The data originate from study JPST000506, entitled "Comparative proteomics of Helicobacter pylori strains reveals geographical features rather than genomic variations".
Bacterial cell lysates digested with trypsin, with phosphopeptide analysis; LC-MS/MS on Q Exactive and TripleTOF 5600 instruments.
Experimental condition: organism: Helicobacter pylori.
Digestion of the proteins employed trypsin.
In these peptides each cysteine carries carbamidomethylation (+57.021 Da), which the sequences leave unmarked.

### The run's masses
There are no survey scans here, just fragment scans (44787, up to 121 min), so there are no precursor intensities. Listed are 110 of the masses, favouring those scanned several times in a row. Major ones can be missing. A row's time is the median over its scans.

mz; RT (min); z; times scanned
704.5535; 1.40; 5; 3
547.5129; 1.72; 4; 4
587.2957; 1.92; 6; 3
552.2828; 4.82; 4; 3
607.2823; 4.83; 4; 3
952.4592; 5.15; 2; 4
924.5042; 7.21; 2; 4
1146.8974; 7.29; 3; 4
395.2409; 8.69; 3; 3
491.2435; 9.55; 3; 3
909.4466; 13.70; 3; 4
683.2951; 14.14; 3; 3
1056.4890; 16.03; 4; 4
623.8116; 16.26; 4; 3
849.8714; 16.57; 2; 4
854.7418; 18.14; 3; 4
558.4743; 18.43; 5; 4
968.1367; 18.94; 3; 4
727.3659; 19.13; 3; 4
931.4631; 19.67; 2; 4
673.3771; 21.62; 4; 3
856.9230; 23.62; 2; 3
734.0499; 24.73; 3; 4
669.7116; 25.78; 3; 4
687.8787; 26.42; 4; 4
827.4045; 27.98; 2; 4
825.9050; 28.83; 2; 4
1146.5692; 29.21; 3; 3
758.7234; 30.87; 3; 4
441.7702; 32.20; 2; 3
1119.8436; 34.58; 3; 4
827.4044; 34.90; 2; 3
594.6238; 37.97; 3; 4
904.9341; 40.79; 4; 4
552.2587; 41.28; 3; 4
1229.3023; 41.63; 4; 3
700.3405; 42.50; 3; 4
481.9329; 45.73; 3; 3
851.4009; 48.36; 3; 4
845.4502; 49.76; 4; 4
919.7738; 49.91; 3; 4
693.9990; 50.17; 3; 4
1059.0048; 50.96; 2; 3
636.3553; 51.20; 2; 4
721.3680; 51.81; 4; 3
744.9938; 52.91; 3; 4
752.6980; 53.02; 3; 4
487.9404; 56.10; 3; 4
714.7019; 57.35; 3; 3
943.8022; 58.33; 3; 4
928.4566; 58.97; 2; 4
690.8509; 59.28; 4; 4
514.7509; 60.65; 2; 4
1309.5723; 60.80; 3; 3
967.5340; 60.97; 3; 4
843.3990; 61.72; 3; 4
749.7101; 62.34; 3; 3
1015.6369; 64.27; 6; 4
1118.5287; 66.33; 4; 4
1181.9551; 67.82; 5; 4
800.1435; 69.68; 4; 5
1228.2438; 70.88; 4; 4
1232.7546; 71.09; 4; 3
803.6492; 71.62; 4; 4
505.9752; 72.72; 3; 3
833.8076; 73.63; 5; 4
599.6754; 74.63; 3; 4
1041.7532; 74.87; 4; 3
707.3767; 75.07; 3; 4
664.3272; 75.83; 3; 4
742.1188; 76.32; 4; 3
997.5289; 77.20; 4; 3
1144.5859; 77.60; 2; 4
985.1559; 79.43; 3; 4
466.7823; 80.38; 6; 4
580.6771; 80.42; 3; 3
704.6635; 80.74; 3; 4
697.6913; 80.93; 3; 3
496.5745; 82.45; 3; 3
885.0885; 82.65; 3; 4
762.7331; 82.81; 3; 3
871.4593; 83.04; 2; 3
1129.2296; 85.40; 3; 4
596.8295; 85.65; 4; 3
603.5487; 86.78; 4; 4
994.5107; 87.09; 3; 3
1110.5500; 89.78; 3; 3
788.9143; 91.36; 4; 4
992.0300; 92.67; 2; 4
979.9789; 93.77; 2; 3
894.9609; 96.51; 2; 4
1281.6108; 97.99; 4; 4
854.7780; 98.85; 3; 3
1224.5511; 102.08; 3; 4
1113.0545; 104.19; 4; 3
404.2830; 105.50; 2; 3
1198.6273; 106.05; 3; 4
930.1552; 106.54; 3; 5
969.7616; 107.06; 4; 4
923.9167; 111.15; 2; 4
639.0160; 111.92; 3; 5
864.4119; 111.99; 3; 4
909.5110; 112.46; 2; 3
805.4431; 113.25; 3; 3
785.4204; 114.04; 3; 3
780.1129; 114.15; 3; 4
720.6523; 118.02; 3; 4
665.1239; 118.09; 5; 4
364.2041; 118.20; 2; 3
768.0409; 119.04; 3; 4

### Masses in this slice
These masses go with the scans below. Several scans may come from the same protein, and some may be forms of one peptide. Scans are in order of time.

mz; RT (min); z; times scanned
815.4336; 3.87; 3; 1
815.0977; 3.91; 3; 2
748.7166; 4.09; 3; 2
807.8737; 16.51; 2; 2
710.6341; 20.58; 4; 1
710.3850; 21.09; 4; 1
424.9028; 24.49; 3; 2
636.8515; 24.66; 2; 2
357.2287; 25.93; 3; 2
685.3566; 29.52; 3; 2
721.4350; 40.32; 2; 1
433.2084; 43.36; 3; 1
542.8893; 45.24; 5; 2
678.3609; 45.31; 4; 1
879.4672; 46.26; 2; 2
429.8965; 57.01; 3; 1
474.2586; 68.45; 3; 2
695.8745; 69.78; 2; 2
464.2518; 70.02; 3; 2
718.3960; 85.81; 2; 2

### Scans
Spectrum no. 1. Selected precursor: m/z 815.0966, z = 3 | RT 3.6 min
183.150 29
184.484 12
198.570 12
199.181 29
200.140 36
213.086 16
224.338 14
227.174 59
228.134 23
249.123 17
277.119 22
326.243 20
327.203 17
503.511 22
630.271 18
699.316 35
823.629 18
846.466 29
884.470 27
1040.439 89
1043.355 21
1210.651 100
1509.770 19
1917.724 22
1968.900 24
Best match: IIVMNQGQIVETGDVDSVISTPK
Confidence: 0.60
Other contenders: -
Protein: ABC transporter ATP-binding protein (EC574_00560, A0A438S440), if the peptide is right
Marked peaks:
199.181: a2+
227.174: b2+
326.243: b3+
327.203: y3-H2O+
846.466: y8+
884.470: b8+

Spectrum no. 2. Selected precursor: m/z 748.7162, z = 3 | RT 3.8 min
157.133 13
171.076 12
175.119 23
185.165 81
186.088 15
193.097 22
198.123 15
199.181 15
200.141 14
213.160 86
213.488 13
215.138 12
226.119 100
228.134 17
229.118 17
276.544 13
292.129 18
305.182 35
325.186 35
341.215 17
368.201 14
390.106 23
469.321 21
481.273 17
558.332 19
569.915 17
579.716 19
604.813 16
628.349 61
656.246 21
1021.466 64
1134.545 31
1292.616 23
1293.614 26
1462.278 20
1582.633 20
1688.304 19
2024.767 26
Best match: IVAGVGMPQVSAIDNCVEVASK
Confidence: 0.90
Other contenders: -
Protein: Inosine-5'-monophosphate dehydrogenase (guaB, P56088)
Marked peaks:
185.165: a2+
213.160: b2+
228.134: internal VAG
305.182: y3+
325.186: internal PQV
341.215: b4+
390.106: internal DNC
628.349: b7+
1021.466: y9+
1134.545: y10+
1292.616: y12+
1293.614: y12+ iso1

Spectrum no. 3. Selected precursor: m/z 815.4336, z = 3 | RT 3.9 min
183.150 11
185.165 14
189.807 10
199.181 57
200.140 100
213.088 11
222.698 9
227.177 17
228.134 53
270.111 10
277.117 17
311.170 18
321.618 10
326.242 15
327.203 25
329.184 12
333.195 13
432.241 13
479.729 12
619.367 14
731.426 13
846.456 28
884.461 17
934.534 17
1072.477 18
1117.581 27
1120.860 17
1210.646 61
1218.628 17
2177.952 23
Best match: IIVMNQGQIVETGDVDSVISTPK as its M+1 isotope
Confidence: 0.90
Other contenders: -
Protein: ABC transporter ATP-binding protein (EC574_00560, A0A438S440)
Marked peaks:
199.181: a2+
227.177: b2+
326.242: b3+
327.203: y3-H2O+
432.241: y4+
731.426: y7+
846.456: y8+
884.461: b8+
1117.581: y11+
1218.628: y12+

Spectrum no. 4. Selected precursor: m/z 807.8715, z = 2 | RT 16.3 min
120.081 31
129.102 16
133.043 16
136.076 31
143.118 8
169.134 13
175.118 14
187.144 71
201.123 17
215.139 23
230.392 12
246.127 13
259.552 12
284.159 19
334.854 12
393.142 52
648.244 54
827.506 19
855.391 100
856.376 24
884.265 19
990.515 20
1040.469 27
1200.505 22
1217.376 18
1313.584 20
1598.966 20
Best match: TISLCNAPFSMMSR
Confidence: 0.90
Other contenders: -
Protein: Glutamine--fructose-6-phosphate aminotransferase [isomerizing] (glmS, O26060)
Marked peaks:
120.081: F immonium
133.043: C(cam) immonium
175.118: y1+
187.144: a2+
201.123: internal IS
215.139: b2+
284.159: b3-H2O+
855.391: y7+
1040.469: y9+
1200.505: y10+
1313.584: y11+

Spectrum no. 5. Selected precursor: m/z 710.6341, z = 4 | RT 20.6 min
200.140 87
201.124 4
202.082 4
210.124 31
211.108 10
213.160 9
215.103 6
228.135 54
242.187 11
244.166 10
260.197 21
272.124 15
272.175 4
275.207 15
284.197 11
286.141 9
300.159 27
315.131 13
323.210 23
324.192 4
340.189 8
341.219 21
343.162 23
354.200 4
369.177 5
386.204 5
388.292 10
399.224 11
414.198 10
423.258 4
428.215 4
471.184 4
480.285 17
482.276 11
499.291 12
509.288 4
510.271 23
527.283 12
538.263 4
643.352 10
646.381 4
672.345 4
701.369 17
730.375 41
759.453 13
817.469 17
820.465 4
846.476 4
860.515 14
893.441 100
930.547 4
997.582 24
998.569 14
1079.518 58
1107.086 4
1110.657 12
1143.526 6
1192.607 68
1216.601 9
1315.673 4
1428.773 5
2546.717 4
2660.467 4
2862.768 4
Best match: AGVDALVLDSAHGHSANILHTLEEIKK as its M+1 isotope
Confidence: 0.99
Other contenders: -
Protein: Inosine-5'-monophosphate dehydrogenase (guaB, P56088)
Marked peaks:
200.140: a3+
210.124: b3-H2O+
228.135: b3+
272.124: internal GVD
275.207: y2+
284.197: internal ALV
286.141: internal VDA
300.159: internal DAL
341.219: internal NIL
343.162: b4+
386.204: a5+
388.292: y3+
399.224: internal VDAL
414.198: b5+
499.291: y8++
527.283: b6+
646.381: y5+
672.345: b14++
759.453: y6+
860.515: y7+
997.582: y8+
1107.086: y20++
1110.657: y9+

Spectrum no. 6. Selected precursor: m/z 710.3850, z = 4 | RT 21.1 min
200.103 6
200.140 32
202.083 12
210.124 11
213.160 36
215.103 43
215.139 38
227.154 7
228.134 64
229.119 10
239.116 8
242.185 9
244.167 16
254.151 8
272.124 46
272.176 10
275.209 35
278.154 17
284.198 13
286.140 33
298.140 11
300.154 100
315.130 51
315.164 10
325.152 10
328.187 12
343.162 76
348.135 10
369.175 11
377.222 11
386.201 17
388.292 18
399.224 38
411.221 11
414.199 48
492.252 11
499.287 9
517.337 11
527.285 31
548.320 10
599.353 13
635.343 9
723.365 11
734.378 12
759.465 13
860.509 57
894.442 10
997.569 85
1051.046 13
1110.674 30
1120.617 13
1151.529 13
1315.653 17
Best match: AGVDALVLDSAHGHSANILHTLEEIKK
Confidence: 0.90
Other contenders: -
Protein: Inosine-5'-monophosphate dehydrogenase (guaB, P56088)
Marked peaks:
200.140: a3+
210.124: b3-H2O+
213.160: internal LV
215.103: internal VD
215.139: internal TL
228.134: b3+
229.119: internal LD
239.116: internal HT
242.185: internal IK
272.124: internal GVD
275.209: y2+
284.198: internal ALV
286.140: internal VDA
300.154: internal DAL
325.152: b4-H2O+
328.187: internal VLD
343.162: b4+
386.201: a5+
388.292: y3+
399.224: internal VDAL
414.199: b5+
499.287: y8++
517.337: y4+
527.285: b6+
759.465: y6+
860.509: y7+
997.569: y8+

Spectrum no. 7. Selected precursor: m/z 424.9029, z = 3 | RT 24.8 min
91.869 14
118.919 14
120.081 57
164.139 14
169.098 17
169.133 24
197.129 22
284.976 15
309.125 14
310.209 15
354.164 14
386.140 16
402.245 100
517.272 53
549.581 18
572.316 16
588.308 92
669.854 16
Best match: FDIPVIADGGIR
Confidence: 0.90
Other contenders: -
Protein: Inosine-5'-monophosphate dehydrogenase (guaB, P56088)
Marked peaks:
120.081: F immonium
169.133: internal PV-CO
197.129: internal PV
402.245: y4+
517.272: y5+
572.316: b5+
588.308: y6+

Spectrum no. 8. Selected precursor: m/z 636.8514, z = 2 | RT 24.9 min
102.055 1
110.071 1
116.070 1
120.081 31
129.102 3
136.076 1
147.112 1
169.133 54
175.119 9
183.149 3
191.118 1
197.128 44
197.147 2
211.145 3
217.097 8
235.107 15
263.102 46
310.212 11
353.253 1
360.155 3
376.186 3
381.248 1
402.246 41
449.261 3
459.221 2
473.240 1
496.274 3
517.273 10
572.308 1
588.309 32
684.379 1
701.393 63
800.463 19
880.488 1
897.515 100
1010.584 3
The same neutral mass as scan 7, in a different charge state and at about the same time. The peaks in common include scan 7's b5+, y4+, y5+ and y6+.
Best match: FDIPVIADGGIR
Confidence: 0.99
Other contenders: -
Protein: Inosine-5'-monophosphate dehydrogenase (guaB, P56088)
Marked peaks:
120.081: F immonium
169.133: internal PV-CO
175.119: y1+
183.149: internal IP-CO
197.128: internal PV
211.145: internal IP
235.107: a2+
263.102: b2+
310.212: internal IPV
376.186: b3+
381.248: internal PVIA
402.246: y4+
449.261: y9++
473.240: b4+
496.274: internal PVIAD
517.273: y5+
572.308: b5+
588.309: y6+
701.393: y7+
800.463: y8+
880.488: y9-NH3+
897.515: y9+

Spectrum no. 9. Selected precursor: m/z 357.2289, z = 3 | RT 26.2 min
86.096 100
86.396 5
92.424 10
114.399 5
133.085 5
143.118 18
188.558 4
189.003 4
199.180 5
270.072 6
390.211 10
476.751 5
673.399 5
Best match: GLLIGILTNR
Confidence: 0.60
Other contenders: -
Protein: Inosine-5'-monophosphate dehydrogenase (guaB, P56088), if the peptide is right
Marked peaks:
86.096: L/I immonium
143.118: a2+
390.211: y3+
673.399: y6+

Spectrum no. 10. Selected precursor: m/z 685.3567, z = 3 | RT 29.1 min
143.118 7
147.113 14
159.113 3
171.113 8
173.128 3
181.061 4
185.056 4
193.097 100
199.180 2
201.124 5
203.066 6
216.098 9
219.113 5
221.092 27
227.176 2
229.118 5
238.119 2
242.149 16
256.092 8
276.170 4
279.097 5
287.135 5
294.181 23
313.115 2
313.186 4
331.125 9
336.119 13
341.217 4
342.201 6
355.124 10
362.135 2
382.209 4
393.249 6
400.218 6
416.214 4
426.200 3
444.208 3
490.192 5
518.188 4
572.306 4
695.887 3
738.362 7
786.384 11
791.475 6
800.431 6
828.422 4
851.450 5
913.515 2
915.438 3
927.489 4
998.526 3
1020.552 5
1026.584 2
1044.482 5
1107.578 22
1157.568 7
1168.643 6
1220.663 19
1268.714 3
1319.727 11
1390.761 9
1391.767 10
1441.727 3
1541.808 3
Best match: GYDSAGLAVLSNDRLEVFK
Confidence: 0.99
Other contenders: -
Protein: Glutamine--fructose-6-phosphate aminotransferase [isomerizing] (glmS, O26060)
Marked peaks:
143.118: internal GL-CO
147.113: y1+
171.113: internal GL
173.128: internal LS-CO
185.056: internal DS-H2O
193.097: a2+
201.124: internal LS
203.066: internal DS
216.098: internal SAG
221.092: b2+
229.118: internal EV
242.149: internal AGL
276.170: y2-H2O+
279.097: internal YD
294.181: y2+
313.186: internal AGLA
331.125: internal DSAG
336.119: b3+
341.217: internal GLAV
342.201: internal LEV
393.249: y3+
695.887: y12++
791.475: y6+
1020.552: y8+
1107.578: y9+
1220.663: y10+
1319.727: y11+
1390.761: y12+
1391.767: y12+ iso1

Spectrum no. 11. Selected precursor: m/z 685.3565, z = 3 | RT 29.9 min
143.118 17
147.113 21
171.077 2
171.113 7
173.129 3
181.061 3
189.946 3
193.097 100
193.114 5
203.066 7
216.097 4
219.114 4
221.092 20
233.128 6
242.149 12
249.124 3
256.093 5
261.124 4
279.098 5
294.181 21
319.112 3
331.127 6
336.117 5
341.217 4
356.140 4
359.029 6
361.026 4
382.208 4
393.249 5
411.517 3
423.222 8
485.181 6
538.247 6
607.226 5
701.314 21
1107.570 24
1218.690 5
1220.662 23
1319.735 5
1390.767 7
The same precursor as scan 10. The peaks in common include that scan's b3+, y1+, y2+, y3+, y9+, y10+, y11+ and y12+.
Best match: GYDSAGLAVLSNDRLEVFK
Confidence: 0.99
Other contenders: -
Protein: Glutamine--fructose-6-phosphate aminotransferase [isomerizing] (glmS, O26060)
Marked peaks:
143.118: internal GL-CO
147.113: y1+
171.113: internal GL
193.097: a2+
203.066: internal DS
216.097: internal SAG
221.092: b2+
242.149: internal AGL
279.098: internal YD
294.181: y2+
331.127: internal DSAG
336.117: b3+
341.217: internal GLAV
393.249: y3+
1107.570: y9+
1220.662: y10+
1319.735: y11+
1390.767: y12+

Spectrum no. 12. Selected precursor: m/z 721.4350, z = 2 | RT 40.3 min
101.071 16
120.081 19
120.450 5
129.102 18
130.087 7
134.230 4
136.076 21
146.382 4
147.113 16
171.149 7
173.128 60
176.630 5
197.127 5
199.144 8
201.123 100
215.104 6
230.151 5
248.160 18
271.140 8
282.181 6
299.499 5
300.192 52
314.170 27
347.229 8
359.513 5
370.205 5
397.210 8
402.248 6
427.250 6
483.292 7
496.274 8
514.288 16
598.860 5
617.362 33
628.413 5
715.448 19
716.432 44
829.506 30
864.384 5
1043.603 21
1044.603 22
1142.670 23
Best match: SLVVDVIVGNVVTK
Confidence: 0.99
Other contenders: -
Protein: Inosine-5'-monophosphate dehydrogenase (guaB, P56088)
Marked peaks:
129.102: y1-H2O+
130.087: y1-NH3+
147.113: y1+
171.149: internal VV-CO
173.128: a2+
199.144: internal VV
201.123: b2+
215.104: internal VD
230.151: y2-H2O+
248.160: y2+
271.140: internal VGN
282.181: b3-H2O+
300.192: b3+
314.170: internal VVD
347.229: y3+
496.274: b5-H2O+
514.288: b5+
617.362: y6+
716.432: y7+
1043.603: y10+
1044.603: y10+ iso1
1142.670: y11+

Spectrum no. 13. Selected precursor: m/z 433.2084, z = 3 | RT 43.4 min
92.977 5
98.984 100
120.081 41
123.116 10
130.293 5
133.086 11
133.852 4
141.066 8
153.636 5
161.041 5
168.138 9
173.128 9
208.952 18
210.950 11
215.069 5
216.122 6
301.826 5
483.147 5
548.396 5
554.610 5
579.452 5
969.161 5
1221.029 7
Best match: CGIVGYIGDSEK
Confidence: 0.60
Other contenders: -
Protein: Glutamine--fructose-6-phosphate aminotransferase [isomerizing] (glmS, O26060), if the peptide is right
Marked peaks: -

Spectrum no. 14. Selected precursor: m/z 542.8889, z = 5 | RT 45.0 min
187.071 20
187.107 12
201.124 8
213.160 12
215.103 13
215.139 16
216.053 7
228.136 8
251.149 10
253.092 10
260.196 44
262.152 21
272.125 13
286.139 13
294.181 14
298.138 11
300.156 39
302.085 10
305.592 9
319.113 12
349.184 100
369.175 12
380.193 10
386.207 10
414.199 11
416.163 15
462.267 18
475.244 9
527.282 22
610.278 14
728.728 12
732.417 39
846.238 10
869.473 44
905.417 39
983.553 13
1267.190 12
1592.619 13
Relative to scan 6, this peptide measures about 128.10 Da lighter. Shared peaks include that scan's b3+, b5+ and b6+. Shifted by that mass: that scan's y3+ to 260.196 (y2+ here), y7+ to 732.417 (y6+ here), y8+ to 869.473 (y7+ here).
Best match: AGVDALVLDSAHGHSANILHTLEEIK
Confidence: 0.60
Other contenders: -
Protein: Inosine-5'-monophosphate dehydrogenase (guaB, P56088), if the peptide is right
Marked peaks:
228.136: b3+
260.196: y2+
272.125: internal GVD
286.139: internal VDA
300.156: internal DAL
386.207: a5+
414.199: b5+
527.282: b6+
728.728: y20+++
732.417: y6+
869.473: y7+

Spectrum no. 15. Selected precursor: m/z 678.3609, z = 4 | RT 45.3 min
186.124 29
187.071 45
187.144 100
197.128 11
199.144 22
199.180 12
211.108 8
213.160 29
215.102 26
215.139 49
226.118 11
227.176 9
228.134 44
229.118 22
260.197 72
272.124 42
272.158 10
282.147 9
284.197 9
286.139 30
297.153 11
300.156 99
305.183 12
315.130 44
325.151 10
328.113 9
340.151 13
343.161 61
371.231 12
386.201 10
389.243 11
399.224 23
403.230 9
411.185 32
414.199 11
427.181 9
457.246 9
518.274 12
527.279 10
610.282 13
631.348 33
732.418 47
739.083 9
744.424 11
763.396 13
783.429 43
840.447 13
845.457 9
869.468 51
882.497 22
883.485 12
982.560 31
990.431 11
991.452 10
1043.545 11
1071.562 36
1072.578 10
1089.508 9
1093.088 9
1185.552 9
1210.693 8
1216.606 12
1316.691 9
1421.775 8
Relative to scan 6, the neutral mass is about 128.10 Da lighter. Shared peaks include that scan's b3+, b4+, b5+ and b6+. Shifted by that mass: scan 6's y3+ to 260.197 (y2+ here), y4+ to 389.243 (y3+ here), y7+ to 732.418 (y6+ here), y8+ to 869.468 (y7+ here).
Best match: AGVDALVLDSAHGHSANILHTLEEIK
Confidence: 0.90
Other contenders: -
Protein: Inosine-5'-monophosphate dehydrogenase (guaB, P56088)
Marked peaks:
228.134: b3+
260.197: y2+
272.124: internal GVD
284.197: internal ALV
286.139: internal VDA
300.156: internal DAL
325.151: b4-H2O+
343.161: b4+
371.231: y3-H2O+
386.201: a5+
389.243: y3+
399.224: internal VDAL
414.199: b5+
518.274: y4+
527.279: b6+
732.418: y6+
869.468: y7+
982.560: y8+

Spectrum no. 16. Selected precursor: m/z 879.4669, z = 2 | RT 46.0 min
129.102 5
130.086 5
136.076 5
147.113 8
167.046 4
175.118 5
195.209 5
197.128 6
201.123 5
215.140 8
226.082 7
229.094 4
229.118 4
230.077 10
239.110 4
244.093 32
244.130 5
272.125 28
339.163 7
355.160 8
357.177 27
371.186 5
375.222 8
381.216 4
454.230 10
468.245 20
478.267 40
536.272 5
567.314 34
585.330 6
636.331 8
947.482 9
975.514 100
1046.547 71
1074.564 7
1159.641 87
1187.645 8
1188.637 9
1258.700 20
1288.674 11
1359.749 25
Best match: QDLLTLQNSLQELDK
Confidence: 0.90
Other contenders: -
Protein: Nucleotidyl transferase AbiEii/AbiGii toxin family protein (BB451_07835, A0AB73QIJ4)
Marked peaks:
129.102: y1-H2O+
130.086: y1-NH3+
147.113: y1+
226.082: b2-H2O+
244.093: b2+
244.130: y2-H2O+
339.163: b3-H2O+
357.177: b3+
375.222: y3+
636.331: y11-NH3++
1288.674: y11+

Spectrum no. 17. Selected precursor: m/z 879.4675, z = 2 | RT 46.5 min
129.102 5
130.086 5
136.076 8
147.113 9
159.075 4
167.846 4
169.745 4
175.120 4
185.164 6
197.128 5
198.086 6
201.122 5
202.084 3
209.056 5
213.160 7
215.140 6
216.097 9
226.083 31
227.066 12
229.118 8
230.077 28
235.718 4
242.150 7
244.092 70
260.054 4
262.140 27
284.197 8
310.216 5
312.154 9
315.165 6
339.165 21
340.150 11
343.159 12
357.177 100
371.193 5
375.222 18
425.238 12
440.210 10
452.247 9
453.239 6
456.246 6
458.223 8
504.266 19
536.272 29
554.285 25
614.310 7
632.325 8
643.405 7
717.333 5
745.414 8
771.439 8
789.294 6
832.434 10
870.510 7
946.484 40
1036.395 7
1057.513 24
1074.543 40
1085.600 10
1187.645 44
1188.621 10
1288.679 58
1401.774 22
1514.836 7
The same precursor as scan 16. Shared peaks include scan 16's b2+, b3+, y1+, y3+ and y11+.
Best match: QDLLTLQNSLQELDK
Confidence: 0.99
Other contenders: -
Protein: Nucleotidyl transferase AbiEii/AbiGii toxin family protein (BB451_07835, A0AB73QIJ4)
Marked peaks:
129.102: y1-H2O+
130.086: y1-NH3+
147.113: y1+
197.128: internal LT-H2O
201.122: internal SL
202.084: internal NS
215.140: internal LT
216.097: a2+
226.083: b2-H2O+
227.066: b2-NH3+
229.118: internal DL
242.150: internal LQ
244.092: b2+
262.140: y2+
315.165: internal NSL
339.165: b3-H2O+
340.150: b3-NH3+
357.177: b3+
371.193: internal LQE
375.222: y3+
452.247: b4-H2O+
453.239: b4-NH3+
458.223: internal SLQE
504.266: y4+
554.285: b5-NH3+
614.310: y5-H2O+
632.325: y5+
745.414: y6+
832.434: y7+
946.484: y8+
1057.513: y9-NH3+
1074.543: y9+
1288.679: y11+
1401.774: y12+
1514.836: y13+

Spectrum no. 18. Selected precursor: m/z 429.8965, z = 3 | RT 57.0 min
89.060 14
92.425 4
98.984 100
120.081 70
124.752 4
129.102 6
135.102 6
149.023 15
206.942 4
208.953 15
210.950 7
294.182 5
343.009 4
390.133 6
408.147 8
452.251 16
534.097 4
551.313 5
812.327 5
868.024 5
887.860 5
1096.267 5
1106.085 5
Best match: FSNIGAFVASFK
Confidence: 0.90
Other contenders: -
Protein: Uncharacterized protein (BB451_05805, A0AB73QN34)
Marked peaks:
120.081: F immonium
129.102: y1-H2O+
294.182: y2+
452.251: y4+
551.313: y5+

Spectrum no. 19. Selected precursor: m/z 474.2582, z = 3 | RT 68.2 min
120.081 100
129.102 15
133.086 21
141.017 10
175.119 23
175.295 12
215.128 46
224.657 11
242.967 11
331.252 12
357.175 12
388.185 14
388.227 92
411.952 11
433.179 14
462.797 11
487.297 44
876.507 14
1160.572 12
Best match: VSDMIFQLVGGVR
Confidence: 0.90
Other contenders: -
Protein: Inosine-5'-monophosphate dehydrogenase (guaB, P56088)
Marked peaks:
120.081: F immonium
175.119: y1+
388.227: y4+
433.179: b4+
487.297: y5+

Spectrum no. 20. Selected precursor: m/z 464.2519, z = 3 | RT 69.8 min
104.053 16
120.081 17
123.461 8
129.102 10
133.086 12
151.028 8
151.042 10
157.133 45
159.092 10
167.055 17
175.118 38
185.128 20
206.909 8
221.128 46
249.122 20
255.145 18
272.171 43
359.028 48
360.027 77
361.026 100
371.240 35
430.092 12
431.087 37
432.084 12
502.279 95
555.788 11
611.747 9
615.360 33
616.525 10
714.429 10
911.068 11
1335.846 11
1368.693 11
Best match: ALTFEDVLMVPR
Confidence: 0.99
Other contenders: -
Protein: Inosine-5'-monophosphate dehydrogenase (guaB, P56088)
Marked peaks:
104.053: M immonium
120.081: F immonium
157.133: a2+
175.118: y1+
185.128: b2+
221.128: internal TF-CO
249.122: internal TF
255.145: y2-NH3+
272.171: y2+
371.240: y3+
502.279: y4+
615.360: y5+
714.429: y6+

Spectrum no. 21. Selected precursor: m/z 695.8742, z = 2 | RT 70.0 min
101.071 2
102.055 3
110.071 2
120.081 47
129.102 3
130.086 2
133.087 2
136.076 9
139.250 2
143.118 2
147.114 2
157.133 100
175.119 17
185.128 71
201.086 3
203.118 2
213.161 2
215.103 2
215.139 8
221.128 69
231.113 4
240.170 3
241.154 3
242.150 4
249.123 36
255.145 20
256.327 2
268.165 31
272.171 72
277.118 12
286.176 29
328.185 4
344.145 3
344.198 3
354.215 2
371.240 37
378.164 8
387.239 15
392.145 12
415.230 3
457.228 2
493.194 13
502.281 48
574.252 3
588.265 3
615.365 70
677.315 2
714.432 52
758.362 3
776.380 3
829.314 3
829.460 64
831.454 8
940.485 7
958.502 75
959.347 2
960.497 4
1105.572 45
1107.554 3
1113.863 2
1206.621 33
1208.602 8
Same neutral mass as scan 20, in a different charge state and at about the same time. Recurring here: that scan's b2+, y1+, y2+, y3+, y4+, y5+ and y6+.
Best match: ALTFEDVLMVPR
Confidence: 0.99
Other contenders: -
Protein: Inosine-5'-monophosphate dehydrogenase (guaB, P56088)
Marked peaks:
102.055: E immonium
120.081: F immonium
157.133: a2+
175.119: y1+
185.128: b2+
213.161: internal VL
215.103: internal DV
215.139: internal LT
221.128: internal TF-CO
231.113: internal TF-H2O
249.123: internal TF
255.145: y2-NH3+
268.165: b3-H2O+
272.171: y2+
277.118: internal FE
286.176: b3+
328.185: internal DVL
344.145: internal EDV
344.198: internal VLM
354.215: y3-NH3+
371.240: y3+
378.164: internal TFE
392.145: internal FED
415.230: y7++
457.228: internal EDVL
493.194: internal TFED
502.281: y4+
615.365: y5+
677.315: b6+
714.432: y6+
776.380: b7+
829.460: y7+
940.485: y8-H2O+
958.502: y8+
1105.572: y9+
1206.621: y10+

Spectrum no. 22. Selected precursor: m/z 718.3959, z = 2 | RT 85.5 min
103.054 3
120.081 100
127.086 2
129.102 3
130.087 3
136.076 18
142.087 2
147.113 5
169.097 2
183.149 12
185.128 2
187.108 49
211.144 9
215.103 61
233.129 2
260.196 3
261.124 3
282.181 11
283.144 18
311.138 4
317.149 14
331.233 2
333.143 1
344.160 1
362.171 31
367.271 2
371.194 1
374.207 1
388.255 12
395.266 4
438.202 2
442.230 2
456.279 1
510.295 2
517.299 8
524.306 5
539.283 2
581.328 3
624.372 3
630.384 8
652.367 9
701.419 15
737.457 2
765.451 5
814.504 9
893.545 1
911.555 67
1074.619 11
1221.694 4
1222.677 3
Best match: DVFYPLALEGALK
Confidence: 0.99
Other contenders: -
Protein: Glutamine--fructose-6-phosphate aminotransferase [isomerizing] (glmS, O26060)
Marked peaks:
120.081: F immonium
129.102: y1-H2O+
130.087: y1-NH3+
136.076: Y immonium
147.113: y1+
183.149: internal PL-CO
185.128: internal LA
187.108: a2+
211.144: internal PL
215.103: b2+
233.129: internal YP-CO
260.196: y2+
261.124: internal YP
282.181: internal PLA
283.144: internal FY-CO
311.138: internal FY
331.233: y3+
344.160: b3-H2O+
362.171: b3+
371.194: internal ALEG
374.207: internal YPL
388.255: y4+
395.266: internal PLAL
456.279: y9++
517.299: y5+
524.306: internal PLALE
581.328: internal PLALEG
630.384: y6+
652.367: y12-NH3++
701.419: y7+
814.504: y8+
893.545: y9-H2O+
911.555: y9+
1074.619: y10+
1221.694: y11+

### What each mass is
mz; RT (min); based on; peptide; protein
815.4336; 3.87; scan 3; IIVMNQGQIVETGDVDSVISTPK as its M+1 isotope; ABC transporter ATP-binding protein (A0A438S440)
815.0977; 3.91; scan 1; IIVMNQGQIVETGDVDSVISTPK (uncertain); ABC transporter ATP-binding protein (A0A438S440), if the peptide is right
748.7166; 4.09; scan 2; IVAGVGMPQVSAIDNCVEVASK; guaB
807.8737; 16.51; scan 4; TISLCNAPFSMMSR; glmS
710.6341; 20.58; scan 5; AGVDALVLDSAHGHSANILHTLEEIKK as its M+1 isotope; guaB
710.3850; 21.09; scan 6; AGVDALVLDSAHGHSANILHTLEEIKK; guaB
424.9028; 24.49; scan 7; FDIPVIADGGIR; guaB
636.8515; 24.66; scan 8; FDIPVIADGGIR; guaB
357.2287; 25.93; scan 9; GLLIGILTNR (uncertain); guaB, if the peptide is right
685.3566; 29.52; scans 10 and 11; GYDSAGLAVLSNDRLEVFK; glmS
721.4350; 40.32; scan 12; SLVVDVIVGNVVTK; guaB
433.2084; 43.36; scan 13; CGIVGYIGDSEK (uncertain); glmS, if the peptide is right
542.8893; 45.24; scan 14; AGVDALVLDSAHGHSANILHTLEEIK (uncertain); guaB, if the peptide is right
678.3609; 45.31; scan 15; AGVDALVLDSAHGHSANILHTLEEIK; guaB
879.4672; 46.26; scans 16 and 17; QDLLTLQNSLQELDK; Nucleotidyl transferase AbiEii/AbiGii toxin family protein (A0AB73QIJ4)
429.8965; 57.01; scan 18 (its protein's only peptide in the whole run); FSNIGAFVASFK; Uncharacterized protein (A0AB73QN34) (rests on one peptide)
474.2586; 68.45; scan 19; VSDMIFQLVGGVR; guaB
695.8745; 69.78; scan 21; ALTFEDVLMVPR; guaB
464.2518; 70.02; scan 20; ALTFEDVLMVPR; guaB
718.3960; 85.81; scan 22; DVFYPLALEGALK; glmS

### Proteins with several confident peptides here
- Scans 2, 5, 6, 7, 8, 12, 15, 19, 20 and 21: 7 peptides of Inosine-5'-monophosphate dehydrogenase (guaB, P56088). These scans cover residues 7-18, 236-276, 304-337 and 422-434 of its 481 residues. Scans 9 and 14 may belong here too.
- Scans 4, 10, 11 and 22: 3 peptides of Glutamine--fructose-6-phosphate aminotransferase [isomerizing] (glmS, O26060). These scans cover residues 28-46, 361-374 and 465-477 of its 597 residues. Scan 13 may belong here too.